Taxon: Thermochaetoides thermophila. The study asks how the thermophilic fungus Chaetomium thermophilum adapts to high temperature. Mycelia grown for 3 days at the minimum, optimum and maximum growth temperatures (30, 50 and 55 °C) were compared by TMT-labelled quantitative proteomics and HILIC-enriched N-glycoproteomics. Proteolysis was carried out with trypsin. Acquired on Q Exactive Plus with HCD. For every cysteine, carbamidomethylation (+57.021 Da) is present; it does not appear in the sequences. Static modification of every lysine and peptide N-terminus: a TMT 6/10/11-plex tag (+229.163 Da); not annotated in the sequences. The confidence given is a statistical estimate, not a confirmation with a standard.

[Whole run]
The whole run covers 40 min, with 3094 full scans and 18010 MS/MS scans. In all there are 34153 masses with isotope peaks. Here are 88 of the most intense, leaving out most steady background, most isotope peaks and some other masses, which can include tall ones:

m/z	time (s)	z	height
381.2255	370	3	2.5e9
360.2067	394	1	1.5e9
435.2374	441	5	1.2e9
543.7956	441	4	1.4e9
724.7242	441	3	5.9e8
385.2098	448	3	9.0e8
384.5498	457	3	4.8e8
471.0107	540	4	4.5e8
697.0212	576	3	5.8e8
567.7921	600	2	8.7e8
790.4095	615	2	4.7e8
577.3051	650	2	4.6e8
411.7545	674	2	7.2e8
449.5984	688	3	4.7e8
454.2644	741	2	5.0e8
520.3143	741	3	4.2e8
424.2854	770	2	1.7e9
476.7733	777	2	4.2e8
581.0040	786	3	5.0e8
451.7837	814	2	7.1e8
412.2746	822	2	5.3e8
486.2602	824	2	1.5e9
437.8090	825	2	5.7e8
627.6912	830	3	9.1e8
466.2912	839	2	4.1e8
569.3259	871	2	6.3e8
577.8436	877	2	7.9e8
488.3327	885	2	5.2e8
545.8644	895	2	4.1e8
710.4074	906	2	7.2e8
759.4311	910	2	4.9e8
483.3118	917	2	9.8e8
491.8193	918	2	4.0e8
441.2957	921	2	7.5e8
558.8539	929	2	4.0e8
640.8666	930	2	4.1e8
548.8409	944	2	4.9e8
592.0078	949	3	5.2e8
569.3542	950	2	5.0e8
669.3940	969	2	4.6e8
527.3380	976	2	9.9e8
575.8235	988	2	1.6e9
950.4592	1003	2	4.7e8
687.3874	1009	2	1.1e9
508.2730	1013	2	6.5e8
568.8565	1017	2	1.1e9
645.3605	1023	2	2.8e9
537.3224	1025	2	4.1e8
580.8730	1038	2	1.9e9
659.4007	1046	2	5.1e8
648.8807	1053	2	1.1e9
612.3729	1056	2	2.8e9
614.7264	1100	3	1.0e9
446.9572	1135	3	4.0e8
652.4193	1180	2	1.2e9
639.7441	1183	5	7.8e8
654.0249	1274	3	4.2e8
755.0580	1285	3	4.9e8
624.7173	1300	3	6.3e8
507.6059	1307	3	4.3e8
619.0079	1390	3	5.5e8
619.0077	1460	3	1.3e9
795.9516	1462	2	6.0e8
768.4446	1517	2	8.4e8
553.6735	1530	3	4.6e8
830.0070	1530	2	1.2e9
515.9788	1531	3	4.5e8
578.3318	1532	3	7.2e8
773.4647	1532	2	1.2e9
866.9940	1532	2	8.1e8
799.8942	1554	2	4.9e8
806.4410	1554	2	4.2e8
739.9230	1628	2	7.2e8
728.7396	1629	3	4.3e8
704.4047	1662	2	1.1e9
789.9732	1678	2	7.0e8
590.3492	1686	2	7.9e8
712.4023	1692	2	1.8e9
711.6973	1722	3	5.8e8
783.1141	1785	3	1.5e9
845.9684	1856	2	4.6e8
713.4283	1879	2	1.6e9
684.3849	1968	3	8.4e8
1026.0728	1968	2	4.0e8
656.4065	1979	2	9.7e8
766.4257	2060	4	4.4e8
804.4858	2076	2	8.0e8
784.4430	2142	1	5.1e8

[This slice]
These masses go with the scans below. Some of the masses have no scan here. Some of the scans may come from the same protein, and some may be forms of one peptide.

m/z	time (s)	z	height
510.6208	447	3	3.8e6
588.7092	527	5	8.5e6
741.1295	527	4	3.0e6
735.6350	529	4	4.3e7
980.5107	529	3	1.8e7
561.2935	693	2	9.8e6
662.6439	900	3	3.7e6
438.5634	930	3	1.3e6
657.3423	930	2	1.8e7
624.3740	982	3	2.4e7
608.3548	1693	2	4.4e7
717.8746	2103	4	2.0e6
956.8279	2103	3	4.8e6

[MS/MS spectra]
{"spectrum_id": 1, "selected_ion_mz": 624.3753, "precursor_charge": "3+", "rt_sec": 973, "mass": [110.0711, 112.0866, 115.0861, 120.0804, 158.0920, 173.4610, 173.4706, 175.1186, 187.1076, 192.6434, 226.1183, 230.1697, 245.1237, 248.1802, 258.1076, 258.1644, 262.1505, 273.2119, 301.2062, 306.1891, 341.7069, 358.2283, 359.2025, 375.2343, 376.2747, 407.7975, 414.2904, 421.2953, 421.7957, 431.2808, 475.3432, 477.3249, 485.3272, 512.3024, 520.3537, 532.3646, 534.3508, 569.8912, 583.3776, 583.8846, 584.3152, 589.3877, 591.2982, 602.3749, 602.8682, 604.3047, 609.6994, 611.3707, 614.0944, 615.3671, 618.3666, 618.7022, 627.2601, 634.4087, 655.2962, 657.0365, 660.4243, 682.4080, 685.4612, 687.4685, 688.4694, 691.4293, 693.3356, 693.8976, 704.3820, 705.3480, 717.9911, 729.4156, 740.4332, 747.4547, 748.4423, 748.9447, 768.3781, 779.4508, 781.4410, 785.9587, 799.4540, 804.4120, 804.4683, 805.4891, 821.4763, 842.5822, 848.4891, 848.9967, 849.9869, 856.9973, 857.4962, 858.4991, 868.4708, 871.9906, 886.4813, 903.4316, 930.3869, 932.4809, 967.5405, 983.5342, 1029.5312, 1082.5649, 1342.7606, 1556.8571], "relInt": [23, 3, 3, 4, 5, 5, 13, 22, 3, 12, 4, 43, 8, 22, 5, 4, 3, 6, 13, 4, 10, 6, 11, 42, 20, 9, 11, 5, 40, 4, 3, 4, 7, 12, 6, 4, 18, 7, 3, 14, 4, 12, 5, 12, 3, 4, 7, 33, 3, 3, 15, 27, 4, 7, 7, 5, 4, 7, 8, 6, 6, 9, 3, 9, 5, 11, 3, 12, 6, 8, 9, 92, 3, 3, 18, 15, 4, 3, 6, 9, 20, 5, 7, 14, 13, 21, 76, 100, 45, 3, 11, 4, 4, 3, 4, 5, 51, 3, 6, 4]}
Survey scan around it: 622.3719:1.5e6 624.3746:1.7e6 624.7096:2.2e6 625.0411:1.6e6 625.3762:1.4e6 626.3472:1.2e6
ID: ALAKPQVTNDLSR
P(correct): 0.99
Labelled peaks:
- 112.0866: Imm-R-NH3
- 158.0920: y1-NH3
- 175.1186: y1
- 230.1697: tag ion
- 245.1237: y2-NH3
- 262.1505: y2
- 273.2119: a1
- 301.2062: b1
- 375.2343: y3
- 414.2904: b2
- 421.7957: b4++
- 485.3272: b3
- 534.3508: b6++
- 583.3776: int. KPQ
- 583.8846: b7++
- 604.3047: y5
- 618.3666: precursor-H2O+++
- 618.7022: precursor-NH3+++
- 634.4087: b8++
- 691.4293: b9++
- 693.8976: y10++
- 705.3480: y6
- 729.4156: y11++
- 740.4332: b10-NH3++
- 748.9447: b10++
- 785.9587: y12++
- 804.4120: y7
- 805.4891: b11++
- 842.5822: b4
- 848.9967: b12++
- 932.4809: y8
- 1029.5312: y9

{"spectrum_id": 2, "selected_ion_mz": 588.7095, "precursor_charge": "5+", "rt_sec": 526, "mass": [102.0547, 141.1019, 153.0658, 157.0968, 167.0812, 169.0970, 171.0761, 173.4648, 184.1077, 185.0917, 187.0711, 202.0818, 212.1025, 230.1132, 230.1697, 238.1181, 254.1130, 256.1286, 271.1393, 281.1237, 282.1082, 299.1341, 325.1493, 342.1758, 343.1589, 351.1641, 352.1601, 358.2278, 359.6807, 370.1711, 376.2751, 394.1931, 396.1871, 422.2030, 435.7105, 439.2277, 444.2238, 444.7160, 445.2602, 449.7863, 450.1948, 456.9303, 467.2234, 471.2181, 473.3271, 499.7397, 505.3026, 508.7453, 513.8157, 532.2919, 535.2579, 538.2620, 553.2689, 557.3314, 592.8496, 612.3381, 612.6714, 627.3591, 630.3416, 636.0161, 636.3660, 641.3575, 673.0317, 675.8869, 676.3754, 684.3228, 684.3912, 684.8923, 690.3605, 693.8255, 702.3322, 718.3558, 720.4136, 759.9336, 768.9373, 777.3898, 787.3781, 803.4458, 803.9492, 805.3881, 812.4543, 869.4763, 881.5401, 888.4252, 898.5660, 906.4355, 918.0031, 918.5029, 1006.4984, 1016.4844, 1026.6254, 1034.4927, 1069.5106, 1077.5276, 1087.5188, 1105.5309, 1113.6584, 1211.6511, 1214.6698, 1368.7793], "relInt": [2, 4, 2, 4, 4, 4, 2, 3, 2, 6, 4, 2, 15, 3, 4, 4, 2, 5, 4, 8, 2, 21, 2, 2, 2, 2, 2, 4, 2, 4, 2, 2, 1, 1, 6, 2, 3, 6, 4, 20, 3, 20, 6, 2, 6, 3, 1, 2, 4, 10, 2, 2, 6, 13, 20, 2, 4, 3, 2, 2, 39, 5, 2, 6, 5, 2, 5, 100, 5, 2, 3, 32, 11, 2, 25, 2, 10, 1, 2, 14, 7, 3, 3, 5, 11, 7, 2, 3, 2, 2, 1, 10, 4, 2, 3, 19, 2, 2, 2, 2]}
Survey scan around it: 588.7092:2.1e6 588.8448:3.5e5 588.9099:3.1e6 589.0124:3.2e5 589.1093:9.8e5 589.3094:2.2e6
ID: QSSGESTQAPNSPAPSASQPATRPK
P(correct): 0.99
Labelled peaks:
- 102.0547: Imm-E
- 141.1019: int. AP-CO
- 157.0968: int. SP-CO
- 167.0812: int. SP-H2O
- 169.0970: int. AP
- 184.1077: int. PN-CO
- 185.0917: int. SP
- 187.0711: int. GE
- 202.0818: int. NS
- 212.1025: int. PN
- 230.1132: int. TQ
- 230.1697: tag ion
- 238.1181: int. SPA-H2O
- 256.1286: int. SPA
- 281.1237: int. PNS-H2O
- 299.1341: int. PNS
- 343.1589: int. PSAS
- 358.2278: b1
- 370.1711: int. APNS
- 376.2751: y1
- 396.1871: int. PNSP
- 445.2602: b2
- 449.7863: y6++
- 456.9303: y11+++
- 467.2234: int. PNSPA
- 471.2181: int. PSASQ
- 473.3271: y2
- 505.3026: y7-NH3++
- 513.8157: y7++
- 532.2919: b3
- 557.3314: y8++
- 592.8496: y9++
- 612.3381: y16+++
- 627.3591: y10-H2O++
- 636.0161: y17+++
- 636.3660: y10++
- 675.8869: y11-H2O++
- 676.3754: y11-NH3++
- 684.8923: y11++
- 690.3605: a5
- 718.3558: b5
- 720.4136: y12++
- 759.9336: y13-H2O++
- 768.9373: y13++
- 777.3898: a6
- 787.3781: b6-H2O
- 803.4458: y14-H2O++
- 803.9492: y14-H2O++ M+1
- 805.3881: b6
- 812.4543: y14++
- 869.4763: y15++
- 881.5401: y6-NH3
- 888.4252: b7-H2O
- 898.5660: y6
- 906.4355: b7
- 918.0031: y16++
- 918.5029: y16++ M+1
- 1006.4984: a8
- 1016.4844: b8-H2O
- 1026.6254: y7
- 1034.4927: b8
- 1087.5188: b9-H2O
- 1105.5309: b9
- 1113.6584: y8
- 1368.7793: y11

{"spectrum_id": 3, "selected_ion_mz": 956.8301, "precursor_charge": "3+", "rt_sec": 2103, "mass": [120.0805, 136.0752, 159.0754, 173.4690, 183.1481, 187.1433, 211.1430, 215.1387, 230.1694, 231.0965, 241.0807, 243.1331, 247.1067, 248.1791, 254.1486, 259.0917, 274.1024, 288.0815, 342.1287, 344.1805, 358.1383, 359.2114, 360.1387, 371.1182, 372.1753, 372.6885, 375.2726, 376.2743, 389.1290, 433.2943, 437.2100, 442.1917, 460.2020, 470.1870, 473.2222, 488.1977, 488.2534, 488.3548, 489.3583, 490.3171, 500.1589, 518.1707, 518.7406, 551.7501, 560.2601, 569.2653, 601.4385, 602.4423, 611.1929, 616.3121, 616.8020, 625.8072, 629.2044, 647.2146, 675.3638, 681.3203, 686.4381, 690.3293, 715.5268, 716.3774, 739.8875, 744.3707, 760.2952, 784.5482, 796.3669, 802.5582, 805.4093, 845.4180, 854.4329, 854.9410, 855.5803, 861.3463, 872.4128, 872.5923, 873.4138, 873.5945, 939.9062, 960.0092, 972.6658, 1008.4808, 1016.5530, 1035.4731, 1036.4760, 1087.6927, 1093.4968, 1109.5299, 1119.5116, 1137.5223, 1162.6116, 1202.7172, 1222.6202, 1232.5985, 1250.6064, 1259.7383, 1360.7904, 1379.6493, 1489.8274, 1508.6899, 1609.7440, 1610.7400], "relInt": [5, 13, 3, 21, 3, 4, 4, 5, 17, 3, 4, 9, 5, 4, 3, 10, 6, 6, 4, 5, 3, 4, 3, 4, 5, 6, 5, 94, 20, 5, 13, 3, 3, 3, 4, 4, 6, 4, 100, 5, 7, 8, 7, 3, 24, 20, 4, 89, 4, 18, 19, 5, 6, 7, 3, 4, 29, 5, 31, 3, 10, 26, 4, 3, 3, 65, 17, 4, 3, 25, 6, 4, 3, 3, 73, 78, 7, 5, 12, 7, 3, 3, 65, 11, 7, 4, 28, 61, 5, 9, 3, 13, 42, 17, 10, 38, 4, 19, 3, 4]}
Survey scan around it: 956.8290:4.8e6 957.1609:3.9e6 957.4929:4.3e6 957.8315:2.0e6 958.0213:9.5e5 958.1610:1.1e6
ID: EEQQEYTLEETGDDVASLLLK
P(correct): 0.99
Labelled peaks:
- 136.0752: Imm-Y
- 159.0754: int. TG
- 187.1433: int. TL-CO
- 215.1387: int. TL
- 230.1694: tag ion
- 231.0965: int. ET
- 241.0807: int. EE-H2O
- 243.1331: int. LE
- 259.0917: int. EE
- 274.1024: int. TGD
- 288.0815: int. GDD
- 342.1287: int. EET-H2O
- 344.1805: int. TLE
- 359.2114: b1
- 360.1387: int. EET
- 372.1753: int. LEE
- 376.2743: y1
- 389.1290: int. TGDD
- 473.2222: int. TLEE
- 488.2534: b2
- 489.3583: y2
- 602.4423: y3
- 616.3121: b3
- 715.5268: y4
- 716.3774: a4
- 744.3707: b4
- 784.5482: y5-H2O
- 802.5582: y5
- 845.4180: a5
- 855.5803: y6-H2O
- 873.4138: b5
- 873.5945: y6
- 972.6658: y7
- 1008.4808: a6
- 1036.4760: b6
- 1087.6927: y8
- 1109.5299: a7
- 1119.5116: b7-H2O
- 1137.5223: b7
- 1202.7172: y9
- 1222.6202: a8
- 1232.5985: b8-H2O
- 1250.6064: b8
- 1259.7383: y10
- 1360.7904: y11
- 1379.6493: b9
- 1489.8274: y12
- 1508.6899: b10
- 1609.7440: b11
- 1610.7400: b11 M+1

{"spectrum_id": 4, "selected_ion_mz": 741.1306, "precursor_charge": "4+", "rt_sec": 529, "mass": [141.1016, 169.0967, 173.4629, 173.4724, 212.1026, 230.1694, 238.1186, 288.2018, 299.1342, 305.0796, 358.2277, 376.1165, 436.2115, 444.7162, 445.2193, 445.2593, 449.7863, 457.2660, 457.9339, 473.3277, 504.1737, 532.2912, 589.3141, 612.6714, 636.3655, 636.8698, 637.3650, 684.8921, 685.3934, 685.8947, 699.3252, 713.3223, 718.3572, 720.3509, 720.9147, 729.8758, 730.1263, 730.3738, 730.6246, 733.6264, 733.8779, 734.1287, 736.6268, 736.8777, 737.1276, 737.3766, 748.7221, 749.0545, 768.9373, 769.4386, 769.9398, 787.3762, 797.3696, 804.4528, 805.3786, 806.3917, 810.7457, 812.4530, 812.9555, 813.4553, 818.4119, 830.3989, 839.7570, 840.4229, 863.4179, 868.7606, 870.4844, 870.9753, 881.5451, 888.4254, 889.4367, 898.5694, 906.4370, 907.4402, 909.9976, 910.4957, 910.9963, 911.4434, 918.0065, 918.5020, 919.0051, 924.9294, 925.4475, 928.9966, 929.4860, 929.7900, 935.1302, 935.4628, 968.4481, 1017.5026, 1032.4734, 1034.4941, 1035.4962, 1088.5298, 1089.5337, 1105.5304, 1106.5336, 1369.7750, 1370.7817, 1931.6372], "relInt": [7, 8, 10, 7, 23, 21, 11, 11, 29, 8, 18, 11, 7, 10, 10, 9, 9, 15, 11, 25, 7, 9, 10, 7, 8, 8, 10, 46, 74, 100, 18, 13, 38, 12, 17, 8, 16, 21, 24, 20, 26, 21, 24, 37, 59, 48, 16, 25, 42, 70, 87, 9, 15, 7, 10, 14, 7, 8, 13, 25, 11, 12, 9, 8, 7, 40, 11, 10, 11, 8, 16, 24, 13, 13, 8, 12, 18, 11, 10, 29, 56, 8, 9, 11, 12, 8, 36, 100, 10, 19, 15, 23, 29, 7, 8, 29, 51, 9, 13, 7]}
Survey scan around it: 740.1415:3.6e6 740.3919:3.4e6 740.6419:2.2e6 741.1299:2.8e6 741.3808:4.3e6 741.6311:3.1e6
ID: unknown

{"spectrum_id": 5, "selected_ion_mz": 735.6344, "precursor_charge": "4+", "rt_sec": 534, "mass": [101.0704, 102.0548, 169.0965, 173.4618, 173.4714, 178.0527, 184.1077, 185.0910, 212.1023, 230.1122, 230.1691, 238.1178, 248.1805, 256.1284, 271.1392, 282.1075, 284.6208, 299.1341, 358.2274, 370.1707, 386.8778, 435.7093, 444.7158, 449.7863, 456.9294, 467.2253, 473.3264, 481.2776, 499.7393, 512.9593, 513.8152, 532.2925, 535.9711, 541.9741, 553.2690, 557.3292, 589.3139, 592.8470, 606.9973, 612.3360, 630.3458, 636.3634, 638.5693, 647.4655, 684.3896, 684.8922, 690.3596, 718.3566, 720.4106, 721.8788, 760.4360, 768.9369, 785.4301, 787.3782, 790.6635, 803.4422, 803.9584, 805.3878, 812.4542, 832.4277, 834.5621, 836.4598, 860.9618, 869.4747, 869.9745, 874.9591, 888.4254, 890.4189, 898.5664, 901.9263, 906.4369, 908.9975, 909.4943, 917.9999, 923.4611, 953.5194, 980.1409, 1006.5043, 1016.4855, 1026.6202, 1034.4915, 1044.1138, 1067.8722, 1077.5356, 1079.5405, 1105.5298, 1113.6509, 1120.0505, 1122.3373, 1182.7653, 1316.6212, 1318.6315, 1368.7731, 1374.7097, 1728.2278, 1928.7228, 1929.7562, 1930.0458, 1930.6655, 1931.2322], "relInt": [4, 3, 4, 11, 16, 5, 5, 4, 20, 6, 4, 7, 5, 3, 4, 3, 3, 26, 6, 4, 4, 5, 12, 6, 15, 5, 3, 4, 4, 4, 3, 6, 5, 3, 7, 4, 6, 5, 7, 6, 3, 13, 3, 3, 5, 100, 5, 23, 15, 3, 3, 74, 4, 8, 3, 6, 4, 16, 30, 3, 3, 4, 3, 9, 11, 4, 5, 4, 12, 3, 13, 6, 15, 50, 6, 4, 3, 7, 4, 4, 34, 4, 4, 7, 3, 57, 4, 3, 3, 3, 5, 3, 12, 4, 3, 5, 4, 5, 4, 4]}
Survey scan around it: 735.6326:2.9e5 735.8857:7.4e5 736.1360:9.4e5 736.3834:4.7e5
Same neutral mass as scan 2, at another charge and at about the same time. The peaks in common include scan 2's y11++, y11+++, y12++, y13++, y14++, y15++, y16++ and y16+++.
ID: QSSGESTQAPNSPAPSASQPATRPK
P(correct): 0.99
Labelled peaks:
- 101.0704: Imm-Q
- 102.0548: Imm-E
- 169.0965: int. AP
- 184.1077: int. PN-CO
- 185.0910: int. SP
- 212.1023: int. PN
- 230.1122: int. TQ
- 230.1691: tag ion
- 238.1178: int. SPA-H2O
- 256.1284: int. SPA
- 299.1341: int. PNS
- 358.2274: b1
- 370.1707: int. APNS
- 449.7863: y6++
- 456.9294: y11+++
- 467.2253: int. PNSPA
- 473.3264: y2
- 512.9593: y13+++
- 513.8152: y7++
- 532.2925: b3
- 541.9741: y14+++
- 557.3292: y8++
- 589.3139: b4
- 592.8470: y9++
- 612.3360: y16+++
- 636.3634: y10++
- 684.8922: y11++
- 690.3596: a5
- 718.3566: b5
- 720.4106: y12++
- 768.9369: y13++
- 787.3782: b6-H2O
- 803.4422: y14-H2O++
- 805.3878: b6
- 812.4542: y14++
- 832.4277: y23+++
- 860.9618: y15-NH3++
- 869.4747: y15++
- 869.9745: y15++ M+1
- 888.4254: b7-H2O
- 898.5664: y6
- 906.4369: b7
- 908.9975: y16-H2O++
- 909.4943: y16-NH3++
- 917.9999: y16++
- 953.5194: y17++
- 1006.5043: a8
- 1016.4855: b8-H2O
- 1026.6202: y7
- 1034.4915: b8
- 1077.5356: a9
- 1105.5298: b9
- 1113.6509: y8
- 1316.6212: b11
- 1368.7731: y11

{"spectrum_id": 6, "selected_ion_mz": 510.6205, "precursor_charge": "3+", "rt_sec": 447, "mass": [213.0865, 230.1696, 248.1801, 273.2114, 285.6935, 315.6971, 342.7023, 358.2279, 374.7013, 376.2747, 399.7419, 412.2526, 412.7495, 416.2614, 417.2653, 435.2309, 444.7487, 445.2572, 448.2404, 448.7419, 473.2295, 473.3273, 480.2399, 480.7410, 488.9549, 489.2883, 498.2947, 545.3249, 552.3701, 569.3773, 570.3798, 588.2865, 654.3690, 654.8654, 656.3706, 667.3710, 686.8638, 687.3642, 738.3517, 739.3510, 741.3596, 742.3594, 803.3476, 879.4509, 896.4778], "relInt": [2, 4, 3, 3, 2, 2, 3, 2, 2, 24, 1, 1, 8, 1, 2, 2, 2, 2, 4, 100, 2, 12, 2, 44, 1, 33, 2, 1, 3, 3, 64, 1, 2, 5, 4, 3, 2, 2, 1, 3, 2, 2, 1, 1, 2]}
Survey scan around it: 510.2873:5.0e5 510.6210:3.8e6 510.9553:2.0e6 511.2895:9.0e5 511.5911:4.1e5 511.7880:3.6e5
ID: QSM[+15.9949]RPDPPK
P(correct): 0.99
Labelled peaks:
- 213.0865: int. PD
- 230.1696: tag ion
- 285.6935: y3++
- 358.2279: b1
- 374.7013: b4++
- 376.2747: y1
- 417.2653: a2
- 445.2572: b2
- 473.3273: y2
- 480.7410: b6++
- 489.2883: precursor-CH4SO+++
- 552.3701: y3-H2O
- 570.3798: y3
- 896.4778: b6-CH4SO

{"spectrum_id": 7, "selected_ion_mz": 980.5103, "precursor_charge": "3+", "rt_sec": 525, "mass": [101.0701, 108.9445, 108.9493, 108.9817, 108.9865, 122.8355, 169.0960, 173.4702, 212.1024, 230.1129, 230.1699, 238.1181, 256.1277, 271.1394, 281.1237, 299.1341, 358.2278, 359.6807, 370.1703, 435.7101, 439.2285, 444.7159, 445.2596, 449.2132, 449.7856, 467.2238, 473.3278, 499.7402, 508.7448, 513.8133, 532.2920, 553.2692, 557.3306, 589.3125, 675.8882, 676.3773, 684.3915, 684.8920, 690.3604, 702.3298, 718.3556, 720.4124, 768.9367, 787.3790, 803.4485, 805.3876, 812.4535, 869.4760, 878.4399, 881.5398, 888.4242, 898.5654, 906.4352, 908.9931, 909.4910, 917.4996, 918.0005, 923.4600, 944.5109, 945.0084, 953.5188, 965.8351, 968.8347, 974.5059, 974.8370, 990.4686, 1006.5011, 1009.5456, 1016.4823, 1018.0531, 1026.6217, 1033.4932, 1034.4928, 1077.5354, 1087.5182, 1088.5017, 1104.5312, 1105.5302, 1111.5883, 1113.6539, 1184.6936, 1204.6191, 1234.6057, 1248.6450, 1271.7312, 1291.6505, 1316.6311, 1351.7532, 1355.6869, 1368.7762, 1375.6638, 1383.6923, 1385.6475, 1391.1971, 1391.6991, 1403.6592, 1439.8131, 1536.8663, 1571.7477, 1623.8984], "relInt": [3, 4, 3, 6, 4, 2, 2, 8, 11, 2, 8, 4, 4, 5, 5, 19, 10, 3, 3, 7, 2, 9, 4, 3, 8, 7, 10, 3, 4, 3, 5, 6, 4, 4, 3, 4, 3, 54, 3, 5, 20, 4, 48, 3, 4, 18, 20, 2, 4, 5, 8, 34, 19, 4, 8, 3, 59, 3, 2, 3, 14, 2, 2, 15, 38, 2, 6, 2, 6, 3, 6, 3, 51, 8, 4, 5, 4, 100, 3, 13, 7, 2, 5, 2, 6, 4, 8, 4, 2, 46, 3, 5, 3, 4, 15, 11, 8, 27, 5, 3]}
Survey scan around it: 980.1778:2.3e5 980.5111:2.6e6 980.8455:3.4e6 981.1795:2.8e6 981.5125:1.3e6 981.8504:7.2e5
Same neutral mass as scan 5, at another charge and at about the same time. Shared peaks include scan 5's y11, y11++, y12++, y13++, y14++, y15++, y16++ and y17++.
ID: QSSGESTQAPNSPAPSASQPATRPK
P(correct): 0.99
Labelled peaks:
- 101.0701: Imm-Q
- 169.0960: int. AP
- 212.1024: int. PN
- 230.1129: int. TQ
- 230.1699: tag ion
- 238.1181: int. SPA-H2O
- 256.1277: int. SPA
- 281.1237: int. PNS-H2O
- 299.1341: int. PNS
- 358.2278: b1
- 370.1703: int. APNS
- 445.2596: b2
- 449.7856: y6++
- 467.2238: int. PNSPA
- 473.3278: y2
- 513.8133: y7++
- 532.2920: b3
- 557.3306: y8++
- 589.3125: b4
- 675.8882: y11-H2O++
- 676.3773: y11-NH3++
- 684.8920: y11++
- 690.3604: a5
- 718.3556: b5
- 720.4124: y12++
- 768.9367: y13++
- 787.3790: b6-H2O
- 803.4485: y14-H2O++
- 805.3876: b6
- 812.4535: y14++
- 869.4760: y15++
- 878.4399: a7
- 881.5398: y6-NH3
- 888.4242: b7-H2O
- 898.5654: y6
- 906.4352: b7
- 908.9931: y16-H2O++
- 909.4910: y16-NH3++
- 918.0005: y16++
- 944.5109: y17-H2O++
- 945.0084: y17-NH3++
- 953.5188: y17++
- 974.5059: precursor-H2O+++
- 974.8370: precursor-NH3+++
- 1006.5011: a8
- 1016.4823: b8-H2O
- 1026.6217: y7
- 1034.4928: b8
- 1077.5354: a9
- 1087.5182: b9-H2O
- 1088.5017: b9-NH3
- 1105.5302: b9
- 1111.5883: y20++
- 1113.6539: y8
- 1184.6936: y9
- 1204.6191: y22++
- 1271.7312: y10
- 1291.6505: y24++
- 1316.6311: b11
- 1351.7532: y11-NH3
- 1368.7762: y11
- 1375.6638: a12
- 1385.6475: b12-H2O
- 1403.6592: b12
- 1439.8131: y12
- 1536.8663: y13
- 1571.7477: b14
- 1623.8984: y14

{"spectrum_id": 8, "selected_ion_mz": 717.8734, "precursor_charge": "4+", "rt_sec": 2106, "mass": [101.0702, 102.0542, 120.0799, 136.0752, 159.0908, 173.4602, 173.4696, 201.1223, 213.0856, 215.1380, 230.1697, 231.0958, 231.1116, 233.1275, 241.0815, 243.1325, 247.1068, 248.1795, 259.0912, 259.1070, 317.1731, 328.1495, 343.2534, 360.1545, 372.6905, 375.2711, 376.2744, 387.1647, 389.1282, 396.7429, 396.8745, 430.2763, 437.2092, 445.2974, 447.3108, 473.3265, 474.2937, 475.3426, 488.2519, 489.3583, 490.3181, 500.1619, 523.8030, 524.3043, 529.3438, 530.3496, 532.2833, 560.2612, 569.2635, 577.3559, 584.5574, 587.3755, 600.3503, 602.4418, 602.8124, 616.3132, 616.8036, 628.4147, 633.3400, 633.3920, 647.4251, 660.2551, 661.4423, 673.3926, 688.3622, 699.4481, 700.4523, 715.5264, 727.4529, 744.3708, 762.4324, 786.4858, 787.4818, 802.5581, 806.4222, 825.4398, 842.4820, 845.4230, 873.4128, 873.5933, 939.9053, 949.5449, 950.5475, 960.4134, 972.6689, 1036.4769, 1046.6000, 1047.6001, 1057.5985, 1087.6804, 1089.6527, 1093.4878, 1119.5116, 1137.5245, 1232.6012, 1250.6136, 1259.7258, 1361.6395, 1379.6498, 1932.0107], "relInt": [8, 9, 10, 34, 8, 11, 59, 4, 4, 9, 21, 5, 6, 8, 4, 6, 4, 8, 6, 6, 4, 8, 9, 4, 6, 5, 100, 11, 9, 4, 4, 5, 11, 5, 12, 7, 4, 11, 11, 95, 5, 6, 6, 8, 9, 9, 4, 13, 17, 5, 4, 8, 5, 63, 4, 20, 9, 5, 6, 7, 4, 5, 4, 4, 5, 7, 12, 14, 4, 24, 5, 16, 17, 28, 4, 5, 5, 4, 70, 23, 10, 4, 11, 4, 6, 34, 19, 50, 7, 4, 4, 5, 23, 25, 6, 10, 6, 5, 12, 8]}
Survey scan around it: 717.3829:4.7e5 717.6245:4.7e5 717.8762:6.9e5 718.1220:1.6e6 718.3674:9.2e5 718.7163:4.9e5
Same neutral mass as scan 3, at another charge and at about the same time. Shared peaks include scan 3's y1, y2, y3, y4, y5, y6, y7 and y8.
ID: EEQQEYTLEETGDDVASLLLK
P(correct): 0.99
Labelled peaks:
- 101.0702: Imm-Q
- 102.0542: Imm-E
- 136.0752: Imm-Y
- 201.1223: int. SL
- 213.0856: int. ET-H2O
- 215.1380: int. TL
- 230.1697: tag ion
- 231.0958: int. ET
- 241.0815: int. EE-H2O
- 243.1325: int. LE
- 259.0912: int. EE
- 376.2744: y1
- 389.1282: int. TGDD
- 488.2519: b2
- 489.3583: y2
- 602.4418: y3
- 616.3132: b3
- 715.5264: y4
- 744.3708: b4
- 802.5581: y5
- 845.4230: a5
- 873.4128: b5
- 873.5933: y6
- 972.6689: y7
- 1036.4769: b6
- 1087.6804: y8
- 1119.5116: b7-H2O
- 1137.5245: b7
- 1232.6012: b8-H2O
- 1250.6136: b8
- 1361.6395: b9-H2O
- 1379.6498: b9

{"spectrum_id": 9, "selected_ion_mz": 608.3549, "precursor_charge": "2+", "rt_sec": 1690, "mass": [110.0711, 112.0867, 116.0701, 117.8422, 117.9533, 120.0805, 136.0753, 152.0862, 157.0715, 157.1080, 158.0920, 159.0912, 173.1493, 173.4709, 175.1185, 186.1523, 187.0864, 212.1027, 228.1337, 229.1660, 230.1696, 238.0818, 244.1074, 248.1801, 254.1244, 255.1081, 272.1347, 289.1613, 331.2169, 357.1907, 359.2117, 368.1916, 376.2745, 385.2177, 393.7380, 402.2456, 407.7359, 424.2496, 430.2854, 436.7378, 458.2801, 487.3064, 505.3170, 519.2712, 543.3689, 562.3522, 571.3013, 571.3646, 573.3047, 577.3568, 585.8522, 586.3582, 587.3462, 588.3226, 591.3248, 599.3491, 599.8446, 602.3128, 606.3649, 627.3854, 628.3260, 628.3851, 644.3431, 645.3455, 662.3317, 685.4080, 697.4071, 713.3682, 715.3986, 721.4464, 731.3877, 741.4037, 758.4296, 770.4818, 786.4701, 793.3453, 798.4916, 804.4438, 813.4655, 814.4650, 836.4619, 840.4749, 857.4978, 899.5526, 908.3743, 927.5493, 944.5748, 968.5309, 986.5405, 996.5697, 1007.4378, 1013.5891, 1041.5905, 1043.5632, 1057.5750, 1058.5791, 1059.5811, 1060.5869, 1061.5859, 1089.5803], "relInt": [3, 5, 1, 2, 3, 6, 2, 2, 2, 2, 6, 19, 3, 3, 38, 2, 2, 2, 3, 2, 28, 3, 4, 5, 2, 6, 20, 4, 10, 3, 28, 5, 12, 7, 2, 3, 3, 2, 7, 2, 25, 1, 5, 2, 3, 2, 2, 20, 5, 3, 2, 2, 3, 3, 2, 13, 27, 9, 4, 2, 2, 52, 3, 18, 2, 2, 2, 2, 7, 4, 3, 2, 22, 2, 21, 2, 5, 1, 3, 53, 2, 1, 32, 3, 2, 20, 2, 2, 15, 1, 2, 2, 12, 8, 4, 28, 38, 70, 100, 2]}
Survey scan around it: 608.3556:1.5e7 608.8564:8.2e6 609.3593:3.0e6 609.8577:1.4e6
ID: EVLGWLNR
P(correct): 0.99
Labelled peaks:
- 112.0867: Imm-R-NH3
- 157.1080: y1-H2O
- 158.0920: y1-NH3
- 159.0912: Imm-W
- 175.1185: y1
- 228.1337: int. LN
- 230.1696: tag ion
- 244.1074: int. GW
- 272.1347: y2-NH3
- 289.1613: y2
- 331.2169: a1
- 357.1907: int. LGW
- 359.2117: b1
- 385.2177: y3-NH3
- 402.2456: y3
- 430.2854: a2
- 458.2801: b2
- 543.3689: a3
- 571.3013: y4-NH3
- 571.3646: b3
- 588.3226: y4
- 599.3491: precursor-H2O++
- 599.8446: precursor-NH3++
- 628.3851: b4
- 645.3455: y5
- 741.4037: y6-NH3
- 758.4296: y6
- 786.4701: a5
- 814.4650: b5
- 840.4749: y7-NH3
- 857.4978: y7
- 899.5526: a6
- 927.5493: b6
- 1013.5891: a7
- 1041.5905: b7

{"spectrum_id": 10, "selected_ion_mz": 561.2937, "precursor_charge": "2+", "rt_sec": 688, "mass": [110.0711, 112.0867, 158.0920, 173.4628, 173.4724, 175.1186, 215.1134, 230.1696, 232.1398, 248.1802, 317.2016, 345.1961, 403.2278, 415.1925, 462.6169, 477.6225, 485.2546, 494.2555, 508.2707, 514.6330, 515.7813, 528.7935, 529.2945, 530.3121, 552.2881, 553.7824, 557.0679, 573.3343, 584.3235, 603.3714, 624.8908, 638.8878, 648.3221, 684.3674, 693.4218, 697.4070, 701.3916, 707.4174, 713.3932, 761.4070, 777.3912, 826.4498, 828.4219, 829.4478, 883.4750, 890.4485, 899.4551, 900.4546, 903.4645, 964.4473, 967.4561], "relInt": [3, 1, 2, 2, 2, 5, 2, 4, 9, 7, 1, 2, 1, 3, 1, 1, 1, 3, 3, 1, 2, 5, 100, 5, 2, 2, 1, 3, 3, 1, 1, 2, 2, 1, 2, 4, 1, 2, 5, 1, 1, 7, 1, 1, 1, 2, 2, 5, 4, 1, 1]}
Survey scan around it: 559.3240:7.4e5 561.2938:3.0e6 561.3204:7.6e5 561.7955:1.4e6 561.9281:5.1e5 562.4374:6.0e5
ID: DGM[+15.9949]VLEGR
P(correct): 0.90
Labelled peaks:
- 112.0867: Imm-R-NH3
- 158.0920: y1-NH3
- 175.1186: y1
- 215.1134: y2-NH3
- 230.1696: tag ion
- 232.1398: y2
- 317.2016: a1
- 345.1961: b1
- 485.2546: b3-CH4SO
- 529.2945: precursor-CH4SO++
- 552.2881: precursor-H2O++
- 573.3343: y5
- 584.3235: b4-CH4SO
- 648.3221: b4
- 697.4070: b5-CH4SO
- 713.3932: y7-CH4SO
- 761.4070: b5
- 777.3912: y7
- 826.4498: b6-CH4SO
- 883.4750: b7-CH4SO
- 890.4485: b6

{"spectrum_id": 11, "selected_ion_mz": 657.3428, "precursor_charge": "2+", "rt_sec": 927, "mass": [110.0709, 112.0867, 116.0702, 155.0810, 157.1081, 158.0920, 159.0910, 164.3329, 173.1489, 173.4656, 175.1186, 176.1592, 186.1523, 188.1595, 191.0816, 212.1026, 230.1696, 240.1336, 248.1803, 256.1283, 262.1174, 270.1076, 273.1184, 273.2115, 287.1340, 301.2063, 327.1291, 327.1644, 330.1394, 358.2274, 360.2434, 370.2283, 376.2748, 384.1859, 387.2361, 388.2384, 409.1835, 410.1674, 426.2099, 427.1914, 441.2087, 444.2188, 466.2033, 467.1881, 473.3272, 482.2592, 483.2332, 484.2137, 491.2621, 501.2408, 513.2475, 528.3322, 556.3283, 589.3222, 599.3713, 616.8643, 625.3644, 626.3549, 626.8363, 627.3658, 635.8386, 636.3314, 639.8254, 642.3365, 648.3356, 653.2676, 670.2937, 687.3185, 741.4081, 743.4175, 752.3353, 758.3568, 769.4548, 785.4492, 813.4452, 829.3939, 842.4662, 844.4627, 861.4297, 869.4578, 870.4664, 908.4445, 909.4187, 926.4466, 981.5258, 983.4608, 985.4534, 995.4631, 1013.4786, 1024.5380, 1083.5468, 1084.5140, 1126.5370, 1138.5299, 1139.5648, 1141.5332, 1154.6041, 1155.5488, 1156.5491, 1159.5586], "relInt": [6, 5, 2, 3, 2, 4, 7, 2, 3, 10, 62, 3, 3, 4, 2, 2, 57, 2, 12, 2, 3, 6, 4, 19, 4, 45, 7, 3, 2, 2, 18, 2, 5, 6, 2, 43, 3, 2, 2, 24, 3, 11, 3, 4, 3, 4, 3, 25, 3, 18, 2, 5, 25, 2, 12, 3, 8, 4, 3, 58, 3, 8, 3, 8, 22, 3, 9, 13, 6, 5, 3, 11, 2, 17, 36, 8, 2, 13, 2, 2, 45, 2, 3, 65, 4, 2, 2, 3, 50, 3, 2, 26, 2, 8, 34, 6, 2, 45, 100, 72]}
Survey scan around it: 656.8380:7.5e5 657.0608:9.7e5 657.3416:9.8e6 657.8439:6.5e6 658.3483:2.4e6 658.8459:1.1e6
ID: ASPAAWGPGDR
P(correct): 0.99
Labelled peaks:
- 112.0867: Imm-R-NH3
- 155.0810: int. GP
- 157.1081: y1-H2O
- 158.0920: y1-NH3
- 159.0910: Imm-W
- 175.1186: y1
- 212.1026: int. GPG
- 230.1696: tag ion
- 240.1336: int. PAA
- 256.1283: int. SPA
- 270.1076: int. PGD
- 273.1184: y2-NH3
- 273.2115: a1
- 301.2063: b1
- 327.1291: int. GPGD
- 327.1644: int. SPAA
- 330.1394: y3-NH3
- 360.2434: a2
- 370.2283: b2-H2O
- 388.2384: b2
- 426.2099: y4-H2O
- 427.1914: y4-NH3
- 444.2188: y4
- 483.2332: y5-H2O
- 484.2137: y5-NH3
- 501.2408: y5
- 528.3322: a4
- 556.3283: b4
- 599.3713: a5
- 627.3658: b5
- 648.3356: precursor-H2O++
- 670.2937: y6-NH3
- 687.3185: y6
- 758.3568: y7
- 785.4492: a6
- 813.4452: b6
- 829.3939: y8
- 842.4662: a7
- 870.4664: b7
- 908.4445: y9-H2O
- 909.4187: y9-NH3
- 926.4466: y9
- 995.4631: y10-H2O
- 1013.4786: y10
- 1024.5380: b9
- 1139.5648: b10

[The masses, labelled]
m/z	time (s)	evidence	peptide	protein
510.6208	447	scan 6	QSM[+15.9949]RPDPPK	Translation initiation factor 4B-like protein (G0S6U9)
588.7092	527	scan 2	QSSGESTQAPNSPAPSASQPATRPK	Translation initiation factor 4B-like protein (G0S6U9)
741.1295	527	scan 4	not assigned	-
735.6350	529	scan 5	QSSGESTQAPNSPAPSASQPATRPK	Translation initiation factor 4B-like protein (G0S6U9)
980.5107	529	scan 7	QSSGESTQAPNSPAPSASQPATRPK	Translation initiation factor 4B-like protein (G0S6U9)
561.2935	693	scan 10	DGM[+15.9949]VLEGR	Translation initiation factor 4B-like protein (G0S6U9)
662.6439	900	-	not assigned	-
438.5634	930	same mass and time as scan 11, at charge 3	ASPAAWGPGDR	Translation initiation factor 4B-like protein (G0S6U9)
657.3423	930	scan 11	ASPAAWGPGDR	Translation initiation factor 4B-like protein (G0S6U9)
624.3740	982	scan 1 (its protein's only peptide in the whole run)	ALAKPQVTNDLSR	Ubiquitin-conjugating enzyme E2 2 (G0SH59) (rests on one peptide)
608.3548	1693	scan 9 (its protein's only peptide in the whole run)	EVLGWLNR	Chromatin modification-related protein EAF6 (G0SCB7) (rests on one peptide)
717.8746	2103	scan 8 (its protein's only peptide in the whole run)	EEQQEYTLEETGDDVASLLLK	Galactose-1-phosphate uridylyltransferase (G0S7B3) (rests on one peptide)
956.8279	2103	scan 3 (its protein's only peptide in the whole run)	EEQQEYTLEETGDDVASLLLK	Galactose-1-phosphate uridylyltransferase (G0S7B3) (rests on one peptide)

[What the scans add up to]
- Scans 2, 5, 6, 7, 10 and 11: 4 peptides of Translation initiation factor 4B-like protein (CTHT_0026950, G0S6U9, Chaetomium thermophilum). These scans cover residues 135-142, 235-245 and 275-308 of its 526 residues.